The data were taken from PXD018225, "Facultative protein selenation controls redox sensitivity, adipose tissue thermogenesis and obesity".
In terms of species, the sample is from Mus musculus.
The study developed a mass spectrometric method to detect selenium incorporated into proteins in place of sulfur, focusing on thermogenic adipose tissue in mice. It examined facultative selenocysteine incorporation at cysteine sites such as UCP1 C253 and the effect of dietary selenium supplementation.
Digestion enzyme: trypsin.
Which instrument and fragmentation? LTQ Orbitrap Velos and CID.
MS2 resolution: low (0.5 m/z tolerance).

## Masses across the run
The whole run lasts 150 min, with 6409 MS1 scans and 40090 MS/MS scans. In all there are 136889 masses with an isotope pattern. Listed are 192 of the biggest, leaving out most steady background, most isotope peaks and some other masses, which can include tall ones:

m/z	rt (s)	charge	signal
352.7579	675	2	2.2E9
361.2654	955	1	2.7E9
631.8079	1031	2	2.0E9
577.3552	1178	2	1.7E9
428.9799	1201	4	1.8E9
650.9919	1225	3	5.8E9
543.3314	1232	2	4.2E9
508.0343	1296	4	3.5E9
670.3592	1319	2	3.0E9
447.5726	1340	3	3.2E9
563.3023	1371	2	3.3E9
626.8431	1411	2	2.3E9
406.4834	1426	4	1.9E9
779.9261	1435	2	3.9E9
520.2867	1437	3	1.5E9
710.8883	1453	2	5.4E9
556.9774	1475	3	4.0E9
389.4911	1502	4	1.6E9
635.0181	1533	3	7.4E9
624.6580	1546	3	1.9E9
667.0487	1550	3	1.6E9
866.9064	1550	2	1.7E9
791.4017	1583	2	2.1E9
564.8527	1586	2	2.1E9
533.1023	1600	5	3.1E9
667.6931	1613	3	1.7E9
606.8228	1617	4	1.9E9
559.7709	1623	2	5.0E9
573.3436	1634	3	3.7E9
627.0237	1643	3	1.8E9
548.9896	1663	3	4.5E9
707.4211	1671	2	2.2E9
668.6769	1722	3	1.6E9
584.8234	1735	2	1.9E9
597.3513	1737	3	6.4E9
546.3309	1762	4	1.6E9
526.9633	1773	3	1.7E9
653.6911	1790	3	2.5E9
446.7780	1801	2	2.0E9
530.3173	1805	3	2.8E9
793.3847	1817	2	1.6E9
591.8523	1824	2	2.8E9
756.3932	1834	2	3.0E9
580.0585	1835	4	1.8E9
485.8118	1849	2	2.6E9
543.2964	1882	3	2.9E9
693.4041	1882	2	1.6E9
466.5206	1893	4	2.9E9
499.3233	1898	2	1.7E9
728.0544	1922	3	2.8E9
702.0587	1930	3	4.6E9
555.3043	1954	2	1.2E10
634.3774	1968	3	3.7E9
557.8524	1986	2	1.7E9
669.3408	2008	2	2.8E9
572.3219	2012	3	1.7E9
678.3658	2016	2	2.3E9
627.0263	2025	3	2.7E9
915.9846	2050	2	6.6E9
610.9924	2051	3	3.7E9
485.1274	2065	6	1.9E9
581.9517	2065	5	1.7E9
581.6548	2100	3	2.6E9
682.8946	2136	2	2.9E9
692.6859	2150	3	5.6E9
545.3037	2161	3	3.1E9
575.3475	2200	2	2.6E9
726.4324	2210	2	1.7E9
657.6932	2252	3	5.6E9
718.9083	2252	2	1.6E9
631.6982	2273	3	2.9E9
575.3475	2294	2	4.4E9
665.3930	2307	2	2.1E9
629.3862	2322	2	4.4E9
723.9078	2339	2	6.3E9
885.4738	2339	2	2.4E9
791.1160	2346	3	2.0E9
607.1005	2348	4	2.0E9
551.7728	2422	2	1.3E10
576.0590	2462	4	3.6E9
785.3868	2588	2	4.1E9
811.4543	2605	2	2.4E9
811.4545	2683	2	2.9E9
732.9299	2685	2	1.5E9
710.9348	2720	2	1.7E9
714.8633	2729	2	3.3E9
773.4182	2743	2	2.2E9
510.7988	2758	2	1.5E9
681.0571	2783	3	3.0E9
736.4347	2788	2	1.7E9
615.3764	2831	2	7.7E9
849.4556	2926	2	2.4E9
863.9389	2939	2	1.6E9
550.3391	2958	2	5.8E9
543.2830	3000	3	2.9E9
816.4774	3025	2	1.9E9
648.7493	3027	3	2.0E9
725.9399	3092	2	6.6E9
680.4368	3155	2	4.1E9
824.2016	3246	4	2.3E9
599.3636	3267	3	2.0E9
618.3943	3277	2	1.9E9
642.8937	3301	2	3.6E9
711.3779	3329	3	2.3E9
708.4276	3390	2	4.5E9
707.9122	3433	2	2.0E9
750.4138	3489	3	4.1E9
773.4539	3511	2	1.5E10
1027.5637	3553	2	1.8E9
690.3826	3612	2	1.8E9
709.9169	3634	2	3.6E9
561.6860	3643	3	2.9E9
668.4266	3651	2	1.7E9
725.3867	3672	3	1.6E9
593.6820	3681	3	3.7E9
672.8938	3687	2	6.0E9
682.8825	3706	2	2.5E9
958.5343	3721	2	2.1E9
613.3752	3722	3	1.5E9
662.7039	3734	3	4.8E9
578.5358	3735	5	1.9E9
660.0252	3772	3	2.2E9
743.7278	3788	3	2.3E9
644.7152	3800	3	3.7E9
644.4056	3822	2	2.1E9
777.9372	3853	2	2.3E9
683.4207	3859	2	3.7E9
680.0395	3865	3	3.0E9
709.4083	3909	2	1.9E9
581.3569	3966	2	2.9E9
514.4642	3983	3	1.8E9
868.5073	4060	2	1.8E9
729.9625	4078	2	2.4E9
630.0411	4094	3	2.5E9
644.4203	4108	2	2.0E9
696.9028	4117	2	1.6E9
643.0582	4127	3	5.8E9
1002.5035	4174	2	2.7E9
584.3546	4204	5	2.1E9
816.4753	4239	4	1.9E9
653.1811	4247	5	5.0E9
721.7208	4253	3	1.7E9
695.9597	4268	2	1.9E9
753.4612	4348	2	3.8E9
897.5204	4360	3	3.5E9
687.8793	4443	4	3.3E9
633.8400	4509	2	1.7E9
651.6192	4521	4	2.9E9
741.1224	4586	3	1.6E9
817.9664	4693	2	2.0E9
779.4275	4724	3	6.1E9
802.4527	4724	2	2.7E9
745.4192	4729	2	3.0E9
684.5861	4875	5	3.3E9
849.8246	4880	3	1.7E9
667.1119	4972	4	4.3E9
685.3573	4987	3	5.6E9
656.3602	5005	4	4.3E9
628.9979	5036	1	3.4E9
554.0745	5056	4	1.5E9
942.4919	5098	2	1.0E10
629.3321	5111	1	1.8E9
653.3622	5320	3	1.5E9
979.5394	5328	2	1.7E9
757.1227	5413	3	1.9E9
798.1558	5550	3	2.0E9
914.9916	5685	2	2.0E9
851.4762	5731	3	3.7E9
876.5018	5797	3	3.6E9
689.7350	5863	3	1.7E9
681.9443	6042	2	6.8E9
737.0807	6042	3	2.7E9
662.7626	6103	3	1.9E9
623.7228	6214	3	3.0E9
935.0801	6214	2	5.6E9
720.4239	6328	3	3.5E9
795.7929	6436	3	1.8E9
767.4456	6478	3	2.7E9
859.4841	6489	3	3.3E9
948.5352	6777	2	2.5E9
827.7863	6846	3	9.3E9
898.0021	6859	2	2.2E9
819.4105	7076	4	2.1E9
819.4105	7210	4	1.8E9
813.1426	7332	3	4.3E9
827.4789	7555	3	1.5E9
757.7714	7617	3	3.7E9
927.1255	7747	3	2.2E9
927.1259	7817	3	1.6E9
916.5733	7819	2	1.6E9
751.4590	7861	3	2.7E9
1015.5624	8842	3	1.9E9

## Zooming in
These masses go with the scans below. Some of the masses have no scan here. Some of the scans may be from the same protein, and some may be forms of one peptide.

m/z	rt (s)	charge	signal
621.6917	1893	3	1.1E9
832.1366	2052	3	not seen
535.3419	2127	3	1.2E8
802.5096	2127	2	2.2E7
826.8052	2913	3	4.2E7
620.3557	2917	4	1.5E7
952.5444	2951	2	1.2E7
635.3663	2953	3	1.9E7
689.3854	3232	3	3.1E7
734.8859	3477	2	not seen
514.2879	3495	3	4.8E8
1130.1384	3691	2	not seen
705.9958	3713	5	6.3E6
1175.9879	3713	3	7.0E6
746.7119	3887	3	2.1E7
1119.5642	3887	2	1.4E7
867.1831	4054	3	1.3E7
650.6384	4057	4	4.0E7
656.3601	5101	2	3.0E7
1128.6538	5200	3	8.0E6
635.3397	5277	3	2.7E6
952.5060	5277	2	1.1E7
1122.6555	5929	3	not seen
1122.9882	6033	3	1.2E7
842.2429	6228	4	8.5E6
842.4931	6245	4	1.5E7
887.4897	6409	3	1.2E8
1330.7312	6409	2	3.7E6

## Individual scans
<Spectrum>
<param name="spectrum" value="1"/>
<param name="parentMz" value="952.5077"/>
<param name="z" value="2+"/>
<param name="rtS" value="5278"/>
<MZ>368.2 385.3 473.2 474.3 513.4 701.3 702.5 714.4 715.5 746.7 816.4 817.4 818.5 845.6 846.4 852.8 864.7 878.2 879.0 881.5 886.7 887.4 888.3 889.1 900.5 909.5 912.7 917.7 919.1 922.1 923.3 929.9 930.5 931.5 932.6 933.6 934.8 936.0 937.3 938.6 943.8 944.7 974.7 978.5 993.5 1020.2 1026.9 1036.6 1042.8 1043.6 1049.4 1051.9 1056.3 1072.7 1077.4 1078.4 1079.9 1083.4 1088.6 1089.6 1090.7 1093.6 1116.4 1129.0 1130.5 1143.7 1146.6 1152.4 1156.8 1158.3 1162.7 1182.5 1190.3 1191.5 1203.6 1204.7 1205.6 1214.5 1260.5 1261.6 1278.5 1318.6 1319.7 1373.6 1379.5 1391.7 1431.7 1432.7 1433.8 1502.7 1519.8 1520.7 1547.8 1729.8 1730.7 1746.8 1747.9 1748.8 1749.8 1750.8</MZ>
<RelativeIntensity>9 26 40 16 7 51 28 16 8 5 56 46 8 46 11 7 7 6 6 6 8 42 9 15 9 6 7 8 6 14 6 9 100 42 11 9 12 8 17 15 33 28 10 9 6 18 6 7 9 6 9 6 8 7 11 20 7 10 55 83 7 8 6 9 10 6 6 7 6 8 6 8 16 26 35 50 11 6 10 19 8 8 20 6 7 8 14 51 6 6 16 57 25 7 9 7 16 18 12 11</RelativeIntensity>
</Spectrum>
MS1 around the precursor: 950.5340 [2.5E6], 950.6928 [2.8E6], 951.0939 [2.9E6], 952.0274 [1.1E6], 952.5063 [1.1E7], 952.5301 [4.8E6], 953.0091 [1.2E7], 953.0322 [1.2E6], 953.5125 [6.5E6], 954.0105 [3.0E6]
Leading candidate: [TMT6plex]-QDLDDNFISLEPLR
Posterior probability: 0.99
Alternatives: none
From: Antiviral innate immune response effector IFIT1 (Ifit1, Q64282)
Interpreted peaks:
  385.3 y3 +PLR
  714.4 y6 +SLE
  974.7 y8 +FI
  1088.6 y9 +N
  1203.6 y10 +D
  1318.6 y11 +D
  1431.7 y12 +L
  473.2 b2 +[TMT6plex]-QD
  701.3 b4 +LD
  816.4 b5 +D
  930.5 b6 +N
  1077.4 b7 +F
  1519.8 b11
  1729.8 b13 +PL
  368.2 y3-NH3
  1373.6 b10-NH3
  1502.7 b11-NH3
  943.8 parent-H2O(2+)
  474.3 b2 13C
  702.5 b4 13C
  715.5 y6 13C
  931.5 b6 13C

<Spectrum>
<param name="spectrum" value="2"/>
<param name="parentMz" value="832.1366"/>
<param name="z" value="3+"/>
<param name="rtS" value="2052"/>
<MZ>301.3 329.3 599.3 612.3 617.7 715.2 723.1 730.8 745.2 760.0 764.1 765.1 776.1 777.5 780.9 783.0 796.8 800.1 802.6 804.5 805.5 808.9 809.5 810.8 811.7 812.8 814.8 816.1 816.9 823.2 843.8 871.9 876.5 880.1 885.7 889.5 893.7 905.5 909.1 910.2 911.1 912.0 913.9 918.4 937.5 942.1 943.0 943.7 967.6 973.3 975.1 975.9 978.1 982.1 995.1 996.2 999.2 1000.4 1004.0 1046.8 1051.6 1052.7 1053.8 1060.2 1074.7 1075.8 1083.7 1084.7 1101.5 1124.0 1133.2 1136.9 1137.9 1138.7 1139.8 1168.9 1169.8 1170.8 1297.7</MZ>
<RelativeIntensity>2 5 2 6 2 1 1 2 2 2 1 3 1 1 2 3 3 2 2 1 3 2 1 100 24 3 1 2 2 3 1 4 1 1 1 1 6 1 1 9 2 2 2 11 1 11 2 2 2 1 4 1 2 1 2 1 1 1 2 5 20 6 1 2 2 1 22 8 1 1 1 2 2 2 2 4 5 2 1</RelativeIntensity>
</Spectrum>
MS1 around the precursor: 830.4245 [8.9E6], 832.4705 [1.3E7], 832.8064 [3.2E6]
Leading candidate: [TMT6plex]-VPADGM[Oxidation]AGPRPVVLSGPSGAGK[TMT6plex]
Posterior probability: 0.99
Alternatives: none
From: Isoform 2 of Guanylate kinase (Guk1, Q64520-2)
Interpreted peaks:
  802.6 y7
  942.1 y18(2+)
  329.3 b1 +[TMT6plex]-V
  612.3 b4 +PAD
  599.3 b10(2+)
  301.3 a1
  1083.7 y21(2+) or y10-H2O

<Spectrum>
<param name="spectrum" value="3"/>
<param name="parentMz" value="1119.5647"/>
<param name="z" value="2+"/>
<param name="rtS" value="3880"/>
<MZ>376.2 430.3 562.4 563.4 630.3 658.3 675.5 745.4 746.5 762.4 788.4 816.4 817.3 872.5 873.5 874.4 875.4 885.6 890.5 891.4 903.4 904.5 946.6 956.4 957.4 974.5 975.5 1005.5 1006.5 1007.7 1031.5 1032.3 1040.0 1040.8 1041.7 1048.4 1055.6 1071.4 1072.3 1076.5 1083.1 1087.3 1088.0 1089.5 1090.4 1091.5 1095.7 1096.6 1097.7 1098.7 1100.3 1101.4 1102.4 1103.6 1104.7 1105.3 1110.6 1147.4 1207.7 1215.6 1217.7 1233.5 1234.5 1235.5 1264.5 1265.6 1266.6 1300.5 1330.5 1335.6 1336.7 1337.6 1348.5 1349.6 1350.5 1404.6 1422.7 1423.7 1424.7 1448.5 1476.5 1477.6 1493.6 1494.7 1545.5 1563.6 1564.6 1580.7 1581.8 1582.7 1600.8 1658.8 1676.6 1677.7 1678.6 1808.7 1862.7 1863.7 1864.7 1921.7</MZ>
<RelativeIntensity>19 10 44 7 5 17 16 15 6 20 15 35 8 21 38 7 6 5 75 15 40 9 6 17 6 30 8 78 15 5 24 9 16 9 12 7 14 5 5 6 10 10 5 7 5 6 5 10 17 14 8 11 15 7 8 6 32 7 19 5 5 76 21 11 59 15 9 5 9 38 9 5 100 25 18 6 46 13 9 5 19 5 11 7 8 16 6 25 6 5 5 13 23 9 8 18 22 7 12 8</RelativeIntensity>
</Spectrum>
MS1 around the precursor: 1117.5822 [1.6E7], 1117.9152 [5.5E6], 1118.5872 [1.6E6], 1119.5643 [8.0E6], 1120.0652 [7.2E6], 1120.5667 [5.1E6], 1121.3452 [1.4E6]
Leading candidate: [TMT6plex]-SLC[Nethylmaleimide]SASAGSDDQSLWK[TMT6plex]
Posterior probability: 0.99
Alternatives: none
From: Stromal interaction molecule 1 (Stim1, A0A1B0GQZ3)
Interpreted peaks:
  376.2 y1 +K[TMT6plex]
  562.4 y2 +W
  675.5 y3 +L
  762.4 y4 +S
  890.5 y5 +Q
  1005.5 y6 +D
  1264.5 y9 +GSD
  1335.6 y10 +A
  1422.7 y11 +S
  1493.6 y12 +A
  1580.7 y13 +S
  1808.7 y14 +C[Nethylmaleimide]
  430.3 b2 +[TMT6plex]-SL
  658.3 b3 +C[Nethylmaleimide]
  745.4 b4 +S
  816.4 b5 +A
  903.4 b6 +S
  974.5 b7 +A
  1031.5 b8 +G
  1233.5 b10 +SD
  1348.5 b11 +D
  1476.5 b12 +Q
  1563.6 b13 +S
  1676.6 b14 +L
  1862.7 b15 +W
  872.5 y5-H2O
  873.5 y5-NH3
  1404.6 y11-H2O
  956.4 b7-H2O
  1215.6 b10-H2O
  1330.5 b11-H2O
  1545.5 b13-H2O
  1658.8 b14-H2O
  630.3 a3
  788.4 a5
  946.6 a7
  1448.5 a12
  1110.6 parent-H2O(2+)
  563.4 y2 13C
  746.5 b4 13C
  817.3 b5 13C
  874.4 y5-NH3 13C
  891.4 y5 13C
  904.5 b6 13C
  975.5 b7 13C
  1006.5 y6 13C
  1032.3 b8 13C
  1234.5 b10 13C
  1265.6 y9 13C
  1336.7 y10 13C
  1349.6 b11 13C
  1423.7 y11 13C
  1477.6 b12 13C
  1494.7 y12 13C
  1564.6 b13 13C
  1581.8 y13 13C
  1677.7 b14 13C
  1863.7 b15 13C

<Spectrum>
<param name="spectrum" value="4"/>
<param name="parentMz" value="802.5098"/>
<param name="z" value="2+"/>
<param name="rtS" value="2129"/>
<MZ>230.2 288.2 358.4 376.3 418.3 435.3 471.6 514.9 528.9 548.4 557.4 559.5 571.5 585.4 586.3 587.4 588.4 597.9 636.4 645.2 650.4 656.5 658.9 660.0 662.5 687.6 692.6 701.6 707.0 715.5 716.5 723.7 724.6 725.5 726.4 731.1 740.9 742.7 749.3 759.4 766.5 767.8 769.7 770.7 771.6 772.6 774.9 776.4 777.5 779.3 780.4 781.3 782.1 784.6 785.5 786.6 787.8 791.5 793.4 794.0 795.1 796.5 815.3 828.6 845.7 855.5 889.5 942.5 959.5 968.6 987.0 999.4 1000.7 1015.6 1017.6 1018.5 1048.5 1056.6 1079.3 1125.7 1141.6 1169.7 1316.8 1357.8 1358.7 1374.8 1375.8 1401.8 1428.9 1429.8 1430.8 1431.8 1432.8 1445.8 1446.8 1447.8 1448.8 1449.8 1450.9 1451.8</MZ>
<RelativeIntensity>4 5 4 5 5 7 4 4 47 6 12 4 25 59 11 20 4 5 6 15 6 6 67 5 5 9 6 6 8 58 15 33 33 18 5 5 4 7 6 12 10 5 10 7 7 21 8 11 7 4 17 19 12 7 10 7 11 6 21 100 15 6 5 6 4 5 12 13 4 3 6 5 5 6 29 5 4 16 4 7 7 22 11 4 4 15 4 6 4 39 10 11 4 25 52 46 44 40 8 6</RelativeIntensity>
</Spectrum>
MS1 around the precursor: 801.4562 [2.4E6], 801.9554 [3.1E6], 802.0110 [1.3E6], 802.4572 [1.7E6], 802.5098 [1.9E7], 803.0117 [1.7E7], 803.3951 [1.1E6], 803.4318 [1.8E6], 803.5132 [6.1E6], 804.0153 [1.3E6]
Leading candidate: [TMT6plex]-K[TMT6plex]QINNIFLR
Posterior probability: 0.99
Alternatives: none
From: Serine/threonine-protein phosphatase 2A 56 kDa regulatory subunit alpha isoform (Ppp2r5a, Q6PD03) (or a close relative)
Interpreted peaks:
  288.2 y2 +LR
  435.3 y3 +F
  548.4 y4 +I
  662.5 y5 +N
  776.4 y6 +N
  889.5 y7 +I
  1017.6 y8 +Q
  587.4 b1 +[TMT6plex]-K[TMT6plex]
  715.5 b2 +Q
  828.6 b3 +I
  942.5 b4 +N
  1056.6 b5 +N
  528.9 b5(2+)
  1169.7 b6 +I
  585.4 b6(2+)
  1316.8 b7 +F
  658.9 b7(2+)
  1429.8 b8 +L
  418.3 y3-NH3
  759.4 y6-NH3
  559.5 a1
  793.4 parent-H2O(2+)
  588.4 b1 13C
  716.5 b2 13C
  777.5 y6 13C
  1018.5 y8 13C
  1430.8 b8 13C

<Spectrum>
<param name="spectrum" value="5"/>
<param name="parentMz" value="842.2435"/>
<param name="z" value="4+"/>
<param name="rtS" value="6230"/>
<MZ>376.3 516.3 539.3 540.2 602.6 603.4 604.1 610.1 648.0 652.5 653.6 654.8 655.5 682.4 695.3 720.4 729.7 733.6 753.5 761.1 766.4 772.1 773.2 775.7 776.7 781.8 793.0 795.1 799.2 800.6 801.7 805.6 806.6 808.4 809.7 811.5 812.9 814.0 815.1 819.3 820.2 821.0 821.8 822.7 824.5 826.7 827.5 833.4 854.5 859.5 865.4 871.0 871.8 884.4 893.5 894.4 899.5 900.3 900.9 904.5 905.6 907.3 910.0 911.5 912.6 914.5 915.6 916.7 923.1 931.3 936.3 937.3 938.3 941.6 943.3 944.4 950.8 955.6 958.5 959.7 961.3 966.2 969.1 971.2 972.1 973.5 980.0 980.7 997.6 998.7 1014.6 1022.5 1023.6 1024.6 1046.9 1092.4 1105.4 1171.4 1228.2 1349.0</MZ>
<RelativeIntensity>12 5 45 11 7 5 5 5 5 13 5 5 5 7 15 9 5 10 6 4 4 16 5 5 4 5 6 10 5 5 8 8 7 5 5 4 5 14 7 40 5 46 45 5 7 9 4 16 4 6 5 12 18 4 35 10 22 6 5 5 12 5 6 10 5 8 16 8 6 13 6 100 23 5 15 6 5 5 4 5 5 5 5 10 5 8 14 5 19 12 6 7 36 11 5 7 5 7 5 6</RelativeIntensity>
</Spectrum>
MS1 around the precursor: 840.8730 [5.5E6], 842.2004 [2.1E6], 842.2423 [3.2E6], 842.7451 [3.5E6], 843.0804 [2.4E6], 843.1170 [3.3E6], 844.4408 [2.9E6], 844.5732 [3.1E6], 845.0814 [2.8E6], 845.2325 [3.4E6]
Leading candidate: [TMT6plex]-EK[TMT6plex]ISALQSAGVVVSMSPAQLGTTIYK[TMT6plex]
Posterior probability: 0.99
Alternatives: none
From: Succinate--CoA ligase [ADP/GDP-forming] subunit alpha, mitochondrial (Suclg1, Q9WUM5)
Interpreted peaks:
  376.3 y1 +K[TMT6plex]
  539.3 y2 +Y
  652.5 y3 +I
  753.5 y4 +T
  854.5 y5 +T
  911.5 y6 +G
  772.1 b11(2+)
  871.0 b13(2+) +VV
  980.0 b15(2+) +SM
  1023.6 b16(2+) +S
  1228.2 b20(2+)
  893.5 y6-H2O
  811.5 b3-H2O
  899.5 b4-NH3
  905.6 b14-H2O(2+)
  971.2 b15-H2O(2+)
  801.7 a3
  540.2 y2 13C
  653.6 y3 13C
  894.4 y6-H2O 13C

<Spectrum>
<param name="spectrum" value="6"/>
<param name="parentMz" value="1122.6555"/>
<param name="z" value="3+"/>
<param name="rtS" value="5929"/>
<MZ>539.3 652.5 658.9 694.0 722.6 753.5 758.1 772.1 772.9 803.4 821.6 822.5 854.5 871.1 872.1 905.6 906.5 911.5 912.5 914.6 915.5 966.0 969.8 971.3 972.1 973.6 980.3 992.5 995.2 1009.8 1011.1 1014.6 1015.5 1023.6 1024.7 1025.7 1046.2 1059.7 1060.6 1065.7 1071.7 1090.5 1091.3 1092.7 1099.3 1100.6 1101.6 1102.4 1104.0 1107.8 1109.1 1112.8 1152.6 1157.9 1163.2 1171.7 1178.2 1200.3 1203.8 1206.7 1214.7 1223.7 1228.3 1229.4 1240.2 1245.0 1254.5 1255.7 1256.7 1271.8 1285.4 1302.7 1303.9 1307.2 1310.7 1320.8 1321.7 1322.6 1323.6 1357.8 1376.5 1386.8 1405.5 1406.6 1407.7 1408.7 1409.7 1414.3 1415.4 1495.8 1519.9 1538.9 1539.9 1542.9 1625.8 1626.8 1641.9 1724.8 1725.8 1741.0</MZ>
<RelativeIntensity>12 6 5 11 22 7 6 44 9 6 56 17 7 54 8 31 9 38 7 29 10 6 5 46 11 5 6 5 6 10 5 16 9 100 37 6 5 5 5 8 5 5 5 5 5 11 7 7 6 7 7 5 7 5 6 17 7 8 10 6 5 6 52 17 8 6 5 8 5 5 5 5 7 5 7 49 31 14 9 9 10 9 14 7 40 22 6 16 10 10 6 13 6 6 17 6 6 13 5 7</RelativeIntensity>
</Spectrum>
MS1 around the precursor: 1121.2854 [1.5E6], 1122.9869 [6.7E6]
The same neutral mass as scan 5, in a different charge state, but 5 min earlier. Recurring here: scan 5's b13(2+), b16(2+), b20(2+), y2, y3, y4, y5 and y6.
Leading candidate: [TMT6plex]-EK[TMT6plex]ISALQSAGVVVSMSPAQLGTTIYK[TMT6plex]
Posterior probability: 0.99
Alternatives: none
From: Succinate--CoA ligase [ADP/GDP-forming] subunit alpha, mitochondrial (Suclg1, Q9WUM5)
Interpreted peaks:
  539.3 y2 +YK[TMT6plex]
  652.5 y3 +I
  753.5 y4 +T
  854.5 y5 +T
  911.5 y6 +G
  1152.6 y8 +QL
  1223.7 y9 +A
  1320.8 y10 +P
  1407.7 y11 +S
  1538.9 y12 +M
  1625.8 y13 +S
  1724.8 y14 +V
  1100.6 b6
  1386.8 b9 +QSA
  694.0 b9(2+)
  722.6 b10(2+) +G
  1542.9 b11 +V
  772.1 b11(2+)
  1641.9 b12 +V
  821.6 b12(2+)
  1741.0 b13 +V
  871.1 b13(2+)
  914.6 b14(2+) +S
  1023.6 b16(2+) +MS
  1171.7 b19(2+) +PAQ
  1228.3 b20(2+) +L
  1307.2 b22(2+) +GT
  1357.8 b23(2+) +T
  1414.3 b24(2+) +I
  1206.7 y9-NH3
  1302.7 y10-H2O
  905.6 b14-H2O(2+)
  971.3 b15-H2O(2+)
  1014.6 b16-H2O(2+)
  1405.5 b24-H2O(2+)
  1101.6 b6 13C
  1321.7 y10 13C
  1408.7 y11 13C
  1539.9 y12 13C
  1626.8 y13 13C
  1725.8 y14 13C

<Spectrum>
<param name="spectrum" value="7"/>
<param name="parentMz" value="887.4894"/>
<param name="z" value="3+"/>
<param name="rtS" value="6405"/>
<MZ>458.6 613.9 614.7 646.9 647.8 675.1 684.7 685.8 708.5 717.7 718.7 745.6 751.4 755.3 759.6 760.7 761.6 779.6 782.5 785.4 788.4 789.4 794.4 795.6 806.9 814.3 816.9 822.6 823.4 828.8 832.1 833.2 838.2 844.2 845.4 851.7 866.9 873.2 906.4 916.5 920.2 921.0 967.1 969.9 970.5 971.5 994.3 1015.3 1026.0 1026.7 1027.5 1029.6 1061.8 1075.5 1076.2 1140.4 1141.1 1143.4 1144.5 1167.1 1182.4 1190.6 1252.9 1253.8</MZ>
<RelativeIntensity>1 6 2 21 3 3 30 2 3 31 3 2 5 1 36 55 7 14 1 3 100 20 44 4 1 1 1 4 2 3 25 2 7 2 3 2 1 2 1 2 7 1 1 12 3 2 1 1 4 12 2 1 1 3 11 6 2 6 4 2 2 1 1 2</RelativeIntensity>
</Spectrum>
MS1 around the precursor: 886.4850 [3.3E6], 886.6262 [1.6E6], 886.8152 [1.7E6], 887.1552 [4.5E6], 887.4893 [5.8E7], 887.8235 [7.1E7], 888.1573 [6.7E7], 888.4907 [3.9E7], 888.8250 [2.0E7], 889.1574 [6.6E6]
Leading candidate: [TMT6plex]-VTLMNGALMK[TMT6plex]PSHVIVETMM
Posterior probability: 0.99
Alternatives: none
From: Sodium- and chloride-dependent taurine transporter (Slc6a6, O35316)
Interpreted peaks:
  1143.4 y10
  788.4 b5
  845.4 b6 +G
  759.6 b10(2+)
  851.7 b12(2+) +PS
  920.2 b13(2+) +H
  969.9 b14(2+) +V
  646.9 b14(3+)
  684.7 b15(3+) +I
  1075.5 b16(2+) +V
  717.7 b16(3+)
  1140.4 b17(2+) +E
  760.7 b17(3+)
  794.4 b18(3+) +T
  789.4 b5 13C
  1144.5 y10 13C

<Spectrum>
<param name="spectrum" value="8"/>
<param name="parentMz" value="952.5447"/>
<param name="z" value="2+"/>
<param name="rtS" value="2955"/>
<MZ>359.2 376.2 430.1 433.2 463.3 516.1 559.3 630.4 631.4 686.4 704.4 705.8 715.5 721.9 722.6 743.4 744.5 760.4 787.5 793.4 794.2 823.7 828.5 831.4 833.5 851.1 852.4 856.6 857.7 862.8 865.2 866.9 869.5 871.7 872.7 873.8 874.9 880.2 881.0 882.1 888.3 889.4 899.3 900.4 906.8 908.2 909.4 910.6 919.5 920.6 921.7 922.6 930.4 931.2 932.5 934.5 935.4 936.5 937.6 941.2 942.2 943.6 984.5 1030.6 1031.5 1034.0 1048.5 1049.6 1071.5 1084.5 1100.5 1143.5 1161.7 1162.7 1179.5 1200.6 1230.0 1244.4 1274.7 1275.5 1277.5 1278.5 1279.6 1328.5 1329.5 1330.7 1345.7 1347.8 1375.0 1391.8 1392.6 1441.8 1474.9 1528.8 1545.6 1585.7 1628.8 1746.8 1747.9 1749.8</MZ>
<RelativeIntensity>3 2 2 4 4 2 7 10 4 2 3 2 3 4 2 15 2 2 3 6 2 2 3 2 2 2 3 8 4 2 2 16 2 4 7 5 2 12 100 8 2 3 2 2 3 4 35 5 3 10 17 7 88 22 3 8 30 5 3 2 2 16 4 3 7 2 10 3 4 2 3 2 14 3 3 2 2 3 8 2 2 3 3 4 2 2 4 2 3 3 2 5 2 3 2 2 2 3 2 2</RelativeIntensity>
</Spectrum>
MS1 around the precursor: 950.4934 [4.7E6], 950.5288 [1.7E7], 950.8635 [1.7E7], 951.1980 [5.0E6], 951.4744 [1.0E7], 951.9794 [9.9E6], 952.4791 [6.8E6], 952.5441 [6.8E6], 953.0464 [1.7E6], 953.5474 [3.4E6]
Leading candidate: [TMT6plex]-EAEALIQSEQLSK[TMT6plex]
Posterior probability: 0.99
Alternatives: none
From: Antiviral innate immune response effector IFIT1 (Ifit1, Q64282)
Interpreted peaks:
  376.2 y1 +K[TMT6plex]
  463.3 y2 +S
  704.4 y4 +QL
  833.5 y5 +E
  920.6 y6 +S
  1048.5 y7 +Q
  1161.7 y8 +I
  1274.7 y9 +L
  1345.7 y10 +A
  1474.9 y11 +E
  359.2 b1 +[TMT6plex]-E
  430.1 b2 +A
  559.3 b3 +E
  630.4 b4 +A
  743.4 b5 +L
  856.6 b6 +I
  984.5 b7 +Q
  1071.5 b8 +S
  1200.6 b9 +E
  1441.8 b11 +QL
  686.4 y4-H2O
  1030.6 y7-H2O
  1031.5 y7-NH3
  715.5 a5
  828.5 a6
  943.6 parent-H2O(2+)
  631.4 b4 13C
  744.5 b5 13C
  857.7 b6 13C
  1049.6 y7 13C
  1162.7 y8 13C

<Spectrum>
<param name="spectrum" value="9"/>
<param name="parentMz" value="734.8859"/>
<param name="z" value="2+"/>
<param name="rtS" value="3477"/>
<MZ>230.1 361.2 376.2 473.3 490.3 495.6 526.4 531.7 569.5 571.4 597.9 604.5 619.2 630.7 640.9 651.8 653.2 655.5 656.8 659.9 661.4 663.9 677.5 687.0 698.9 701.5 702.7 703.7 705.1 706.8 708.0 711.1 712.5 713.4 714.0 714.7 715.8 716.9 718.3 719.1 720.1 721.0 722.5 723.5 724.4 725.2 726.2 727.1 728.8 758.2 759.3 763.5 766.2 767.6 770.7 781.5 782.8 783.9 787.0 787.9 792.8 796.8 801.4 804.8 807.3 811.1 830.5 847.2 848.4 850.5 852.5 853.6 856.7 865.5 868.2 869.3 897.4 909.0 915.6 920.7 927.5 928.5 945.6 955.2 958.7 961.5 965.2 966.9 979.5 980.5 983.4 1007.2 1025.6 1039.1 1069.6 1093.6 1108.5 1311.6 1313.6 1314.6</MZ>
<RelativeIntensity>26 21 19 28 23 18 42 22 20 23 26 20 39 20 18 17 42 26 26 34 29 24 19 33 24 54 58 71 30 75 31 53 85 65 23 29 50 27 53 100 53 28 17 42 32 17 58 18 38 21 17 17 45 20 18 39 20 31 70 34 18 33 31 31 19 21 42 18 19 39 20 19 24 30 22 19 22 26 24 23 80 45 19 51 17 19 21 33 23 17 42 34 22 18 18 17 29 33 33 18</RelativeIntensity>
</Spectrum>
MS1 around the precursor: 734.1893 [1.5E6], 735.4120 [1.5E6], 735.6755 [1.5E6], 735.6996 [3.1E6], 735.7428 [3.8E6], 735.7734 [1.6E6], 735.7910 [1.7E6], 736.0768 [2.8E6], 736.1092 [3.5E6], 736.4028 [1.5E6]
Leading candidate: [TMT6plex]-MEEFVC[Nethylmaleimide]K[TMT6plex]
Posterior probability: 0.90
Alternatives: none
From: Adiponectin receptor protein 2 (Adipor2, Q8BQS5)
Interpreted peaks:
  376.2 y1 +K[TMT6plex]
  604.5 y2 +C[Nethylmaleimide]
  850.5 y4 +FV
  979.5 y5 +E
  1108.5 y6 +E
  361.2 b1 +[TMT6plex]-M
  490.3 b2 +E
  619.2 b3 +E
  766.2 b4 +F
  865.5 b5 +V
  1093.6 b6 +C[Nethylmaleimide]
  961.5 y5-H2O
  726.2 parent-H2O(2+)
  980.5 y5 13C

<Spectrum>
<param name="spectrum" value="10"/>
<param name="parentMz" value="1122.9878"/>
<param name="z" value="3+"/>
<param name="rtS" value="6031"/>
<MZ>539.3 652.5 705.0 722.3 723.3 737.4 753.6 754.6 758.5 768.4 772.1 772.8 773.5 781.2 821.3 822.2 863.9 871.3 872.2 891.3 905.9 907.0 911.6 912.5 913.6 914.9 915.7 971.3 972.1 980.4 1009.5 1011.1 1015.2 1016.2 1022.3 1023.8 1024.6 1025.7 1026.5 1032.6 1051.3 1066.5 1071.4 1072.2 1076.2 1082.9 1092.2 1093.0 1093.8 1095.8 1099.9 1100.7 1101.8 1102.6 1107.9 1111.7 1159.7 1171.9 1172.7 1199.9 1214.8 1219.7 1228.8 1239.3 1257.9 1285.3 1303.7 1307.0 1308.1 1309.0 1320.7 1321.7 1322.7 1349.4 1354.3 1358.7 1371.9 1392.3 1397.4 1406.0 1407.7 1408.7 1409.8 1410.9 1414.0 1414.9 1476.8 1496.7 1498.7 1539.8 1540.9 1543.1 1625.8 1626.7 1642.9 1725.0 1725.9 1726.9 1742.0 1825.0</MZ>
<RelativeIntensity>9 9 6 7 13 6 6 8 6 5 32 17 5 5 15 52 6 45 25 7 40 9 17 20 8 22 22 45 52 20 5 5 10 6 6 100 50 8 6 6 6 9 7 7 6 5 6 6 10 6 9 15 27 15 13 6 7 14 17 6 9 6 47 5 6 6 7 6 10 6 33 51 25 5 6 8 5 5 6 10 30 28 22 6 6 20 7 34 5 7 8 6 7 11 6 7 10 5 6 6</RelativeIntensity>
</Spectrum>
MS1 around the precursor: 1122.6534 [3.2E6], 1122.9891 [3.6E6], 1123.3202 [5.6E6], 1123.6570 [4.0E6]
Leading candidate: [TMT6plex]-EK[TMT6plex]ISALQSAGVVVSMSPAQLGTTIYK[TMT6plex] as its M+1 isotope
Posterior probability: 0.45
Alternatives: [TMT6plex]-EK[TMT6plex]ISALQ[Deamidated]SAGVVVSMSPAQLGTTIYK[TMT6plex] - 0.20; [TMT6plex]-EK[TMT6plex]ISALQSAGVVVSMSPAQ[Deamidated]LGTTIYK[TMT6plex] - 0.20
From: Succinate--CoA ligase [ADP/GDP-forming] subunit alpha, mitochondrial (Suclg1, Q9WUM5)
Interpreted peaks under the best match:
  539.3 y2 +YK[TMT6plex]
  652.5 y3 +I
  911.6 y6 +GTT
  1024.6 y7 +L
  1320.7 y10 +PAQ
  1407.7 y11 +S
  1625.8 y13 +SM
  1725.0 y14 +V
  912.5 y15(2+) +V
  1100.7 b6
  772.1 b11(2+)
  821.3 b12(2+) +V
  871.3 b13(2+) +V
  914.9 b14(2+) +S
  980.4 b15(2+) +M
  1023.8 b16(2+) +S
  1072.2 b17(2+) +P
  1107.9 b18(2+) +A
  1171.9 b19(2+) +Q
  1303.7 y10-NH3
  1025.7 y7 13C
  1408.7 y11 13C

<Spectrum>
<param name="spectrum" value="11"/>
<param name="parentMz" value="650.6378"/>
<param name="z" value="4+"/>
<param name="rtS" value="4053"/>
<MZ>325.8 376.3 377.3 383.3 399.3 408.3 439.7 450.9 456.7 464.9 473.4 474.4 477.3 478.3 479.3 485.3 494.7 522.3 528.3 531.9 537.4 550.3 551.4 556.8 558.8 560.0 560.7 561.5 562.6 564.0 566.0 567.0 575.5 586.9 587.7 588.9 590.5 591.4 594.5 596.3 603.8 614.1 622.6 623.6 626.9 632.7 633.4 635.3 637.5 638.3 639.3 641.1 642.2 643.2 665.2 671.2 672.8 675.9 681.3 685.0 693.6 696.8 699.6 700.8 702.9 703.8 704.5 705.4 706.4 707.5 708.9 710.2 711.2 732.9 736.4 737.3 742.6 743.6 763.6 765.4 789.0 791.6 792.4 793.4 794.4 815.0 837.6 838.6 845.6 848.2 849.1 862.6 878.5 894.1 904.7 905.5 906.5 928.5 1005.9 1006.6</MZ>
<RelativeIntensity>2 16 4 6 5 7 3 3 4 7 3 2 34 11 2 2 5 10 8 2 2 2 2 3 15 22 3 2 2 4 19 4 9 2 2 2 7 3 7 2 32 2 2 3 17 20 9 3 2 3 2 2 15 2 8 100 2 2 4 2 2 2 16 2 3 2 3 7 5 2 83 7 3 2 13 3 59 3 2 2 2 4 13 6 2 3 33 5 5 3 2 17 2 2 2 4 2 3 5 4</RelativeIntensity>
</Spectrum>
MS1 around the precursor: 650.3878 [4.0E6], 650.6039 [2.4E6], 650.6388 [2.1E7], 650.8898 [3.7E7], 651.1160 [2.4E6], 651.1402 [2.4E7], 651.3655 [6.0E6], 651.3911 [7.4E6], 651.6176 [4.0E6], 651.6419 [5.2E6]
Leading candidate: [TMT6plex]-K[TMT6plex]NGGLGHMNITLLSDITK[TMT6plex]
Posterior probability: 0.99
Alternatives: none
From: Thioredoxin-dependent peroxide reductase, mitochondrial (Prdx3, P20108)
Interpreted peaks:
  376.3 y1 +K[TMT6plex]
  477.3 y2 +T
  590.5 y3 +I
  705.4 y4 +D
  792.4 y5 +S
  905.5 y6 +L
  928.5 b5
  566.0 b12(3+)
  603.8 b13(3+) +L
  632.7 b14(3+) +S
  742.6 b17(3+) +DIT
  377.3 y1 13C
  478.3 y2 13C
  591.4 y3 13C
  793.4 y5 13C
  906.5 y6 13C

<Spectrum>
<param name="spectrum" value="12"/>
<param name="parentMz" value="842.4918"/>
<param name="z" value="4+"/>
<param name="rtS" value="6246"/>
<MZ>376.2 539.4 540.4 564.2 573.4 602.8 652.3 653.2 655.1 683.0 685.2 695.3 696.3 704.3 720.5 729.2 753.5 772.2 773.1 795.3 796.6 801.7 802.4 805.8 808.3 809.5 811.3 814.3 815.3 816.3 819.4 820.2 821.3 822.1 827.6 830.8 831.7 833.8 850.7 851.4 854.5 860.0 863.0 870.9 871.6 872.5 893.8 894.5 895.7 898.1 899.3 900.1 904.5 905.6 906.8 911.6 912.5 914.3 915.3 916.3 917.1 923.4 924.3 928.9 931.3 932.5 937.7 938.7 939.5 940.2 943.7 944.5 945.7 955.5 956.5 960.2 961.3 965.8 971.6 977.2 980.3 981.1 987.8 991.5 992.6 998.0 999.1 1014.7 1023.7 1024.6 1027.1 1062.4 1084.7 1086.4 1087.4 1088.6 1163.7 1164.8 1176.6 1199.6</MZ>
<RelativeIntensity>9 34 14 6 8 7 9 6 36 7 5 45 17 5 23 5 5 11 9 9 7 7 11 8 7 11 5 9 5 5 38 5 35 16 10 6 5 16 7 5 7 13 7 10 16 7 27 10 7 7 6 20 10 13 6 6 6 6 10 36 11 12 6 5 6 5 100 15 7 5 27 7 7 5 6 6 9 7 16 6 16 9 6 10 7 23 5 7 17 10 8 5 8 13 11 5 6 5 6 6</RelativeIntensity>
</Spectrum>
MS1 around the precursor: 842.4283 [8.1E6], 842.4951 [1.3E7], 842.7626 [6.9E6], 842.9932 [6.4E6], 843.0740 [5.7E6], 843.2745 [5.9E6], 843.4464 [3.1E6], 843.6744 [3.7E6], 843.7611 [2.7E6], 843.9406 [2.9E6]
Leading candidate: [TMT6plex]-EK[TMT6plex]ISALQSAGVVVSMSPAQLGTTIYK[TMT6plex] as its M+1 isotope
Posterior probability: 0.85
Alternatives: none
From: Succinate--CoA ligase [ADP/GDP-forming] subunit alpha, mitochondrial (Suclg1, Q9WUM5)
Interpreted peaks:
  376.2 y1 +K[TMT6plex]
  539.4 y2 +Y
  652.3 y3 +I
  753.5 y4 +T
  854.5 y5 +T
  911.6 y6 +G
  987.8 b5
  772.2 b11(2+)
  821.3 b12(2+) +V
  980.3 b15(2+) +VSM
  1023.7 b16(2+) +S
  894.5 y6-NH3
  540.4 y2 13C

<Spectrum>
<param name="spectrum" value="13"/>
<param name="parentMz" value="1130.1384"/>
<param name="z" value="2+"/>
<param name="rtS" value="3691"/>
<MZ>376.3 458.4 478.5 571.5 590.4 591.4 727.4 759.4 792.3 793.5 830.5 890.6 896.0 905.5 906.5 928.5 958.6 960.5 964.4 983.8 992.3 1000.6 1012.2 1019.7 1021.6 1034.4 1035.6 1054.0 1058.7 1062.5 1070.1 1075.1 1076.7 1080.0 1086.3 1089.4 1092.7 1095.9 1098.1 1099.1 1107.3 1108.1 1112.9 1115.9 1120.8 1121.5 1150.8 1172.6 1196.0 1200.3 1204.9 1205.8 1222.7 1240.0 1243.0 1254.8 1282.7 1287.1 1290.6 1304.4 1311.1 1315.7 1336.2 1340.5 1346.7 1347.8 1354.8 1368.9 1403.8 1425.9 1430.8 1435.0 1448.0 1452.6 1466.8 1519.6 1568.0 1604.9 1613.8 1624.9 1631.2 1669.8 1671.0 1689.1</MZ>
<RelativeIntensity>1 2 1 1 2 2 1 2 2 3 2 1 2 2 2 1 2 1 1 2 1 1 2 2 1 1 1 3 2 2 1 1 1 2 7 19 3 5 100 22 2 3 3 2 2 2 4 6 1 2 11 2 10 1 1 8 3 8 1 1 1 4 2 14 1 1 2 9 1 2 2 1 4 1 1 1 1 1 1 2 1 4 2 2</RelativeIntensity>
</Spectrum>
Leading candidate: [TMT6plex]-NGGLGHM[Oxidation]NITLLSDITK[TMT6plex] as its M+1 isotope
Posterior probability: 0.70
Alternatives: none
From: Thioredoxin-dependent peroxide reductase, mitochondrial (Prdx3, P20108), if the peptide is right
Interpreted peaks:
  590.4 y3 +ITK[TMT6plex]
  792.3 y5 +SD
  905.5 y6 +L
  1669.8 y13-H2O
  1222.7 b10-H2O
  1120.8 parent-H2O(2+)
  906.5 y6 13C

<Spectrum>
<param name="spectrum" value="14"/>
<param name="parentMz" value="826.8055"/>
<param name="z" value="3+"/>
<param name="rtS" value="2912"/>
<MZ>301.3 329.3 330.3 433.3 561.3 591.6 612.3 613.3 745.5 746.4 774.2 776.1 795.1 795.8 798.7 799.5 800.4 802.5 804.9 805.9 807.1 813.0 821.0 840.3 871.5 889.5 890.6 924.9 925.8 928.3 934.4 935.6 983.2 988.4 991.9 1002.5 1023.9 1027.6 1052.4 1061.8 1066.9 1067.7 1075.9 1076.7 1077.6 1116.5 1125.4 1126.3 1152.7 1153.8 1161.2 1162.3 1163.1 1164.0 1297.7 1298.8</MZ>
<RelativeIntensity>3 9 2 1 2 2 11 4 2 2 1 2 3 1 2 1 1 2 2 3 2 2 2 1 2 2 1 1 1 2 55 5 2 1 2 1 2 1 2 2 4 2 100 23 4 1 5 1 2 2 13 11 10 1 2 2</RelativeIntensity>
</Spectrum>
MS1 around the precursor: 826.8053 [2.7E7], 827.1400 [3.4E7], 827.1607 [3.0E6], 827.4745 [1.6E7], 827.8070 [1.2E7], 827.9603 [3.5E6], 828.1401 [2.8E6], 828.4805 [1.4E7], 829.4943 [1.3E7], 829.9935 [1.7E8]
Relative to scan 2, the neutral mass is about 15.99 Da lighter. Recurring here: that scan's b1 and b4. Moved by the same mass, divided by the ion's charge: scan 2's b10(2+) to 591.6, y18(2+) to 934.4.
Leading candidate: [TMT6plex]-VPADGMAGPRPVVLSGPSGAGK[TMT6plex]
Posterior probability: 0.99
Alternatives: none
From: Isoform 2 of Guanylate kinase (Guk1, Q64520-2)
Interpreted peaks:
  889.5 y8
  1297.7 y12
  934.4 y18(2+)
  1075.9 y21(2+) +PAD
  329.3 b1 +[TMT6plex]-V
  612.3 b4 +PAD
  591.6 b10(2+)
  301.3 a1
  613.3 b4 13C
  890.6 y8 13C
  1298.8 y12 13C

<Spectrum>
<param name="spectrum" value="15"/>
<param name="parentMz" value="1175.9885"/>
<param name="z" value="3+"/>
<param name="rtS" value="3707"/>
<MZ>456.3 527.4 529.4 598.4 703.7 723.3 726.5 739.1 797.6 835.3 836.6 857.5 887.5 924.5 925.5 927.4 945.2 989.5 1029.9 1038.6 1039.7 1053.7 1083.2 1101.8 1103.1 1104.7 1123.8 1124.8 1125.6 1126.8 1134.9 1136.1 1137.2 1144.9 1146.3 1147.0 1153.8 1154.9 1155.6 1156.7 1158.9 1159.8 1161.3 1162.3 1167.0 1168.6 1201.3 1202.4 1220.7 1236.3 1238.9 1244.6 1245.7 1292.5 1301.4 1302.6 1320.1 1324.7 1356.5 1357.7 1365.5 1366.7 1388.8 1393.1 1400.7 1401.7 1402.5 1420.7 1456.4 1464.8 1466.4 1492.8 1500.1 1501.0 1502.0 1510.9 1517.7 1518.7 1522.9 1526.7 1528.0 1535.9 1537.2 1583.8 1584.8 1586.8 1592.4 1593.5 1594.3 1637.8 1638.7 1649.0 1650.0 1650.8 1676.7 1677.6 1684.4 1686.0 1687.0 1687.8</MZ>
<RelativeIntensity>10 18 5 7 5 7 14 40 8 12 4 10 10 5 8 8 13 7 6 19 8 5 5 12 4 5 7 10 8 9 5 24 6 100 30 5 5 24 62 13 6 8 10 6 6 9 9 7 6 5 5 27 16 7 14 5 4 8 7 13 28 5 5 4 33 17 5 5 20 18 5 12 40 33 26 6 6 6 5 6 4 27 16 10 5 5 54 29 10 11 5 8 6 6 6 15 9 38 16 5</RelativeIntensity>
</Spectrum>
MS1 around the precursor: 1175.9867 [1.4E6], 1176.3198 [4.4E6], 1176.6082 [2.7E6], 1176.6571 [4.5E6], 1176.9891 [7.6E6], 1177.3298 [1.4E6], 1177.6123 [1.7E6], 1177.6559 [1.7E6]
Leading candidate: [TMT6plex]-ILAAQAQLSAQGGAQPSVEAPAPPRPTATQLTR
Posterior probability: 0.90
Alternatives: none
From: Mitochondrial glutamate carrier 1 (Slc25a22, Q9D6M3)
Interpreted peaks:
  887.5 y8
  739.1 y14(2+)
  945.2 y18(2+)
  1101.8 y22(2+)
  1201.3 y24(2+) +AQ
  1244.6 y25(2+) +S
  1301.4 y26(2+) +L
  1365.5 y27(2+) +Q
  1400.7 y28(2+) +A
  1464.8 y29(2+) +Q
  1500.1 y30(2+) +A
  1535.9 y31(2+) +A
  1592.4 y32(2+) +L
  456.3 b2 +[TMT6plex]-IL
  527.4 b3 +A
  598.4 b4 +A
  726.5 b5 +Q
  797.6 b6 +A
  925.5 b7 +Q
  1038.6 b8 +L
  1324.7 b11 +SAQ
  1637.8 b15
  1144.9 b22(2+)
  1676.7 b32(2+)
  1220.7 y11-NH3
  1388.8 y13-NH3
  1420.7 b13-H2O
  1492.8 b14-NH3
  1136.1 b22-H2O(2+)
  1039.7 b8 13C
  1638.7 b15 13C

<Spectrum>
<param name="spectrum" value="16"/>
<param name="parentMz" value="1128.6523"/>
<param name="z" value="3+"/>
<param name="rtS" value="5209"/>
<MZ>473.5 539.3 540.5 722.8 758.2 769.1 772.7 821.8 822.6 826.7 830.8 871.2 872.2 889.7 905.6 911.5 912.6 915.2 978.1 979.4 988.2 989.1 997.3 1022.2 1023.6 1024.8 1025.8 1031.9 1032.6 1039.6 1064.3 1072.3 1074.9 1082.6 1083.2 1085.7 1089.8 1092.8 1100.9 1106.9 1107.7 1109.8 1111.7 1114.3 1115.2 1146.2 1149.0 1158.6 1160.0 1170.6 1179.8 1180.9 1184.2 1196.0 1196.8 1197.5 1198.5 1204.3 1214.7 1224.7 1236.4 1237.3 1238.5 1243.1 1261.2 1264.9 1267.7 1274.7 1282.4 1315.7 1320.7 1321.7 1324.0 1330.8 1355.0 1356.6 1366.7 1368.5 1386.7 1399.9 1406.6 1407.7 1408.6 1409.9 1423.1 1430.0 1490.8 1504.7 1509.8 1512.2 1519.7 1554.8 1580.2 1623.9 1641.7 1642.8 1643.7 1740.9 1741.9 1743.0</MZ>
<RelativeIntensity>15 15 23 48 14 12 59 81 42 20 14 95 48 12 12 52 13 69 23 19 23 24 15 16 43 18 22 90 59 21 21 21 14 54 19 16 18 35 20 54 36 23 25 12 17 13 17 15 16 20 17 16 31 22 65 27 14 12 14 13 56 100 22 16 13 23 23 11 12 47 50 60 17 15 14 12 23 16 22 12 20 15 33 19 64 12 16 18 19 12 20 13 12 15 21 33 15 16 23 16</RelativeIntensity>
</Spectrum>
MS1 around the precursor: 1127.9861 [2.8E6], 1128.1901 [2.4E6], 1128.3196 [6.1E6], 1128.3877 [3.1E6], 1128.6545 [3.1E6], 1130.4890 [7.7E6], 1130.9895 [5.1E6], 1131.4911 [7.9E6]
Leading candidate: [TMT6plex]-EK[TMT6plex]ISALQ[Deamidated]SAGVVVSM[Oxidation]SPAQLGTTIYK[TMT6plex] as its M+1 isotope
Posterior probability: 0.40
Alternatives: [TMT6plex]-EK[TMT6plex]ISALQSAGVVVSM[Oxidation]SPAQLGTTIYK[TMT6plex] as its M+2 isotope - 0.40; [TMT6plex]-EK[TMT6plex]ISALQSAGVVVSM[Oxidation]SPAQ[Deamidated]LGTTIYK[TMT6plex] as its M+1 isotope - 0.05
From: Succinate--CoA ligase [ADP/GDP-forming] subunit alpha, mitochondrial (Suclg1, Q9WUM5)
Interpreted peaks under the best match:
  539.3 y2 +YK[TMT6plex]
  911.5 y6
  1320.7 y10
  1554.8 y12 +M[Oxidation]S
  1641.7 y13 +S
  1740.9 y14 +V
  722.8 b10(2+)
  772.7 b11(2+) +V
  1642.8 b12 +V
  1741.9 b13 +V
  915.2 b14(2+) +S
  1031.9 b16(2+) +M[Oxidation]S
  1315.7 b22(2+)
  1423.1 b24(2+) +TI
  1082.6 b6-H2O
  821.8 y13(2+) or b12(2+)
  871.2 y14(2+) or b13(2+)
  912.6 y6 13C
  1643.7 b12 13C
  1743.0 b13 13C

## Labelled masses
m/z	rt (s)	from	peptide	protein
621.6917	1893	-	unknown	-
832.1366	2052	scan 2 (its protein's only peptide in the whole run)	[TMT6plex]-VPADGM[Oxidation]AGPRPVVLSGPSGAGK[TMT6plex]	Guk1 (rests on one peptide)
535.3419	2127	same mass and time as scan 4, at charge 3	[TMT6plex]-K[TMT6plex]QINNIFLR	Ppp2r5a (or a close relative)
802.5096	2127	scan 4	[TMT6plex]-K[TMT6plex]QINNIFLR	Ppp2r5a (or a close relative)
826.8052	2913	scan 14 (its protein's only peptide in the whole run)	[TMT6plex]-VPADGMAGPRPVVLSGPSGAGK[TMT6plex]	Guk1 (rests on one peptide)
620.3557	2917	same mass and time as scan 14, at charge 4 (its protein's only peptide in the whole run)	[TMT6plex]-VPADGMAGPRPVVLSGPSGAGK[TMT6plex]	Guk1 (rests on one peptide)
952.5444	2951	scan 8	[TMT6plex]-EAEALIQSEQLSK[TMT6plex]	Ifit1
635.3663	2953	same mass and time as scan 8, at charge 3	[TMT6plex]-EAEALIQSEQLSK[TMT6plex]	Ifit1
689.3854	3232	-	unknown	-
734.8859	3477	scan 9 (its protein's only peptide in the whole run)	[TMT6plex]-MEEFVC[Nethylmaleimide]K[TMT6plex]	Adipor2 (rests on one peptide)
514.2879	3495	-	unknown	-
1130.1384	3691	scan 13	[TMT6plex]-NGGLGHM[Oxidation]NITLLSDITK[TMT6plex] as its M+1 isotope (uncertain)	Prdx3, if the peptide is right
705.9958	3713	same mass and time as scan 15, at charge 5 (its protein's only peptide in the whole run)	[TMT6plex]-ILAAQAQLSAQGGAQPSVEAPAPPRPTATQLTR	Slc25a22 (rests on one peptide)
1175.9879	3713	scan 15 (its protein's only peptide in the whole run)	[TMT6plex]-ILAAQAQLSAQGGAQPSVEAPAPPRPTATQLTR	Slc25a22 (rests on one peptide)
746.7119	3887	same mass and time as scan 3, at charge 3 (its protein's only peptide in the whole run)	[TMT6plex]-SLC[Nethylmaleimide]SASAGSDDQSLWK[TMT6plex]	Stim1 (rests on one peptide)
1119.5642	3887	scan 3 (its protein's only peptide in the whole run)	[TMT6plex]-SLC[Nethylmaleimide]SASAGSDDQSLWK[TMT6plex]	Stim1 (rests on one peptide)
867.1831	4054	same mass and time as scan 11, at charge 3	[TMT6plex]-K[TMT6plex]NGGLGHMNITLLSDITK[TMT6plex]	Prdx3
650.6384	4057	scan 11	[TMT6plex]-K[TMT6plex]NGGLGHMNITLLSDITK[TMT6plex]	Prdx3
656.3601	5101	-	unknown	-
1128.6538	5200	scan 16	[TMT6plex]-EK[TMT6plex]ISALQ[Deamidated]SAGVVVSM[Oxidation]SPAQLGTTIYK[TMT6plex] as its M+1 isotope (uncertain)	Suclg1
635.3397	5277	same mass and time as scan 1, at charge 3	[TMT6plex]-QDLDDNFISLEPLR	Ifit1
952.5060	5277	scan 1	[TMT6plex]-QDLDDNFISLEPLR	Ifit1
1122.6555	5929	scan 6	[TMT6plex]-EK[TMT6plex]ISALQSAGVVVSMSPAQLGTTIYK[TMT6plex]	Suclg1
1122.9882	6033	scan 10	[TMT6plex]-EK[TMT6plex]ISALQSAGVVVSMSPAQLGTTIYK[TMT6plex] as its M+1 isotope (modification uncertain)	Suclg1
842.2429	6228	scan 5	[TMT6plex]-EK[TMT6plex]ISALQSAGVVVSMSPAQLGTTIYK[TMT6plex]	Suclg1
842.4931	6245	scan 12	[TMT6plex]-EK[TMT6plex]ISALQSAGVVVSMSPAQLGTTIYK[TMT6plex] as its M+1 isotope	Suclg1
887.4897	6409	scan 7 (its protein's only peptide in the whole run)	[TMT6plex]-VTLMNGALMK[TMT6plex]PSHVIVETMM	Slc6a6 (rests on one peptide)
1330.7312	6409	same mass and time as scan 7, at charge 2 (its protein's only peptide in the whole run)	[TMT6plex]-VTLMNGALMK[TMT6plex]PSHVIVETMM	Slc6a6 (rests on one peptide)

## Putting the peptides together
- Scans 1 and 8: 2 peptides of Antiviral innate immune response effector IFIT1 (Ifit1, Q64282). These scans cover residues 77-89 and 185-198 of its 463 residues.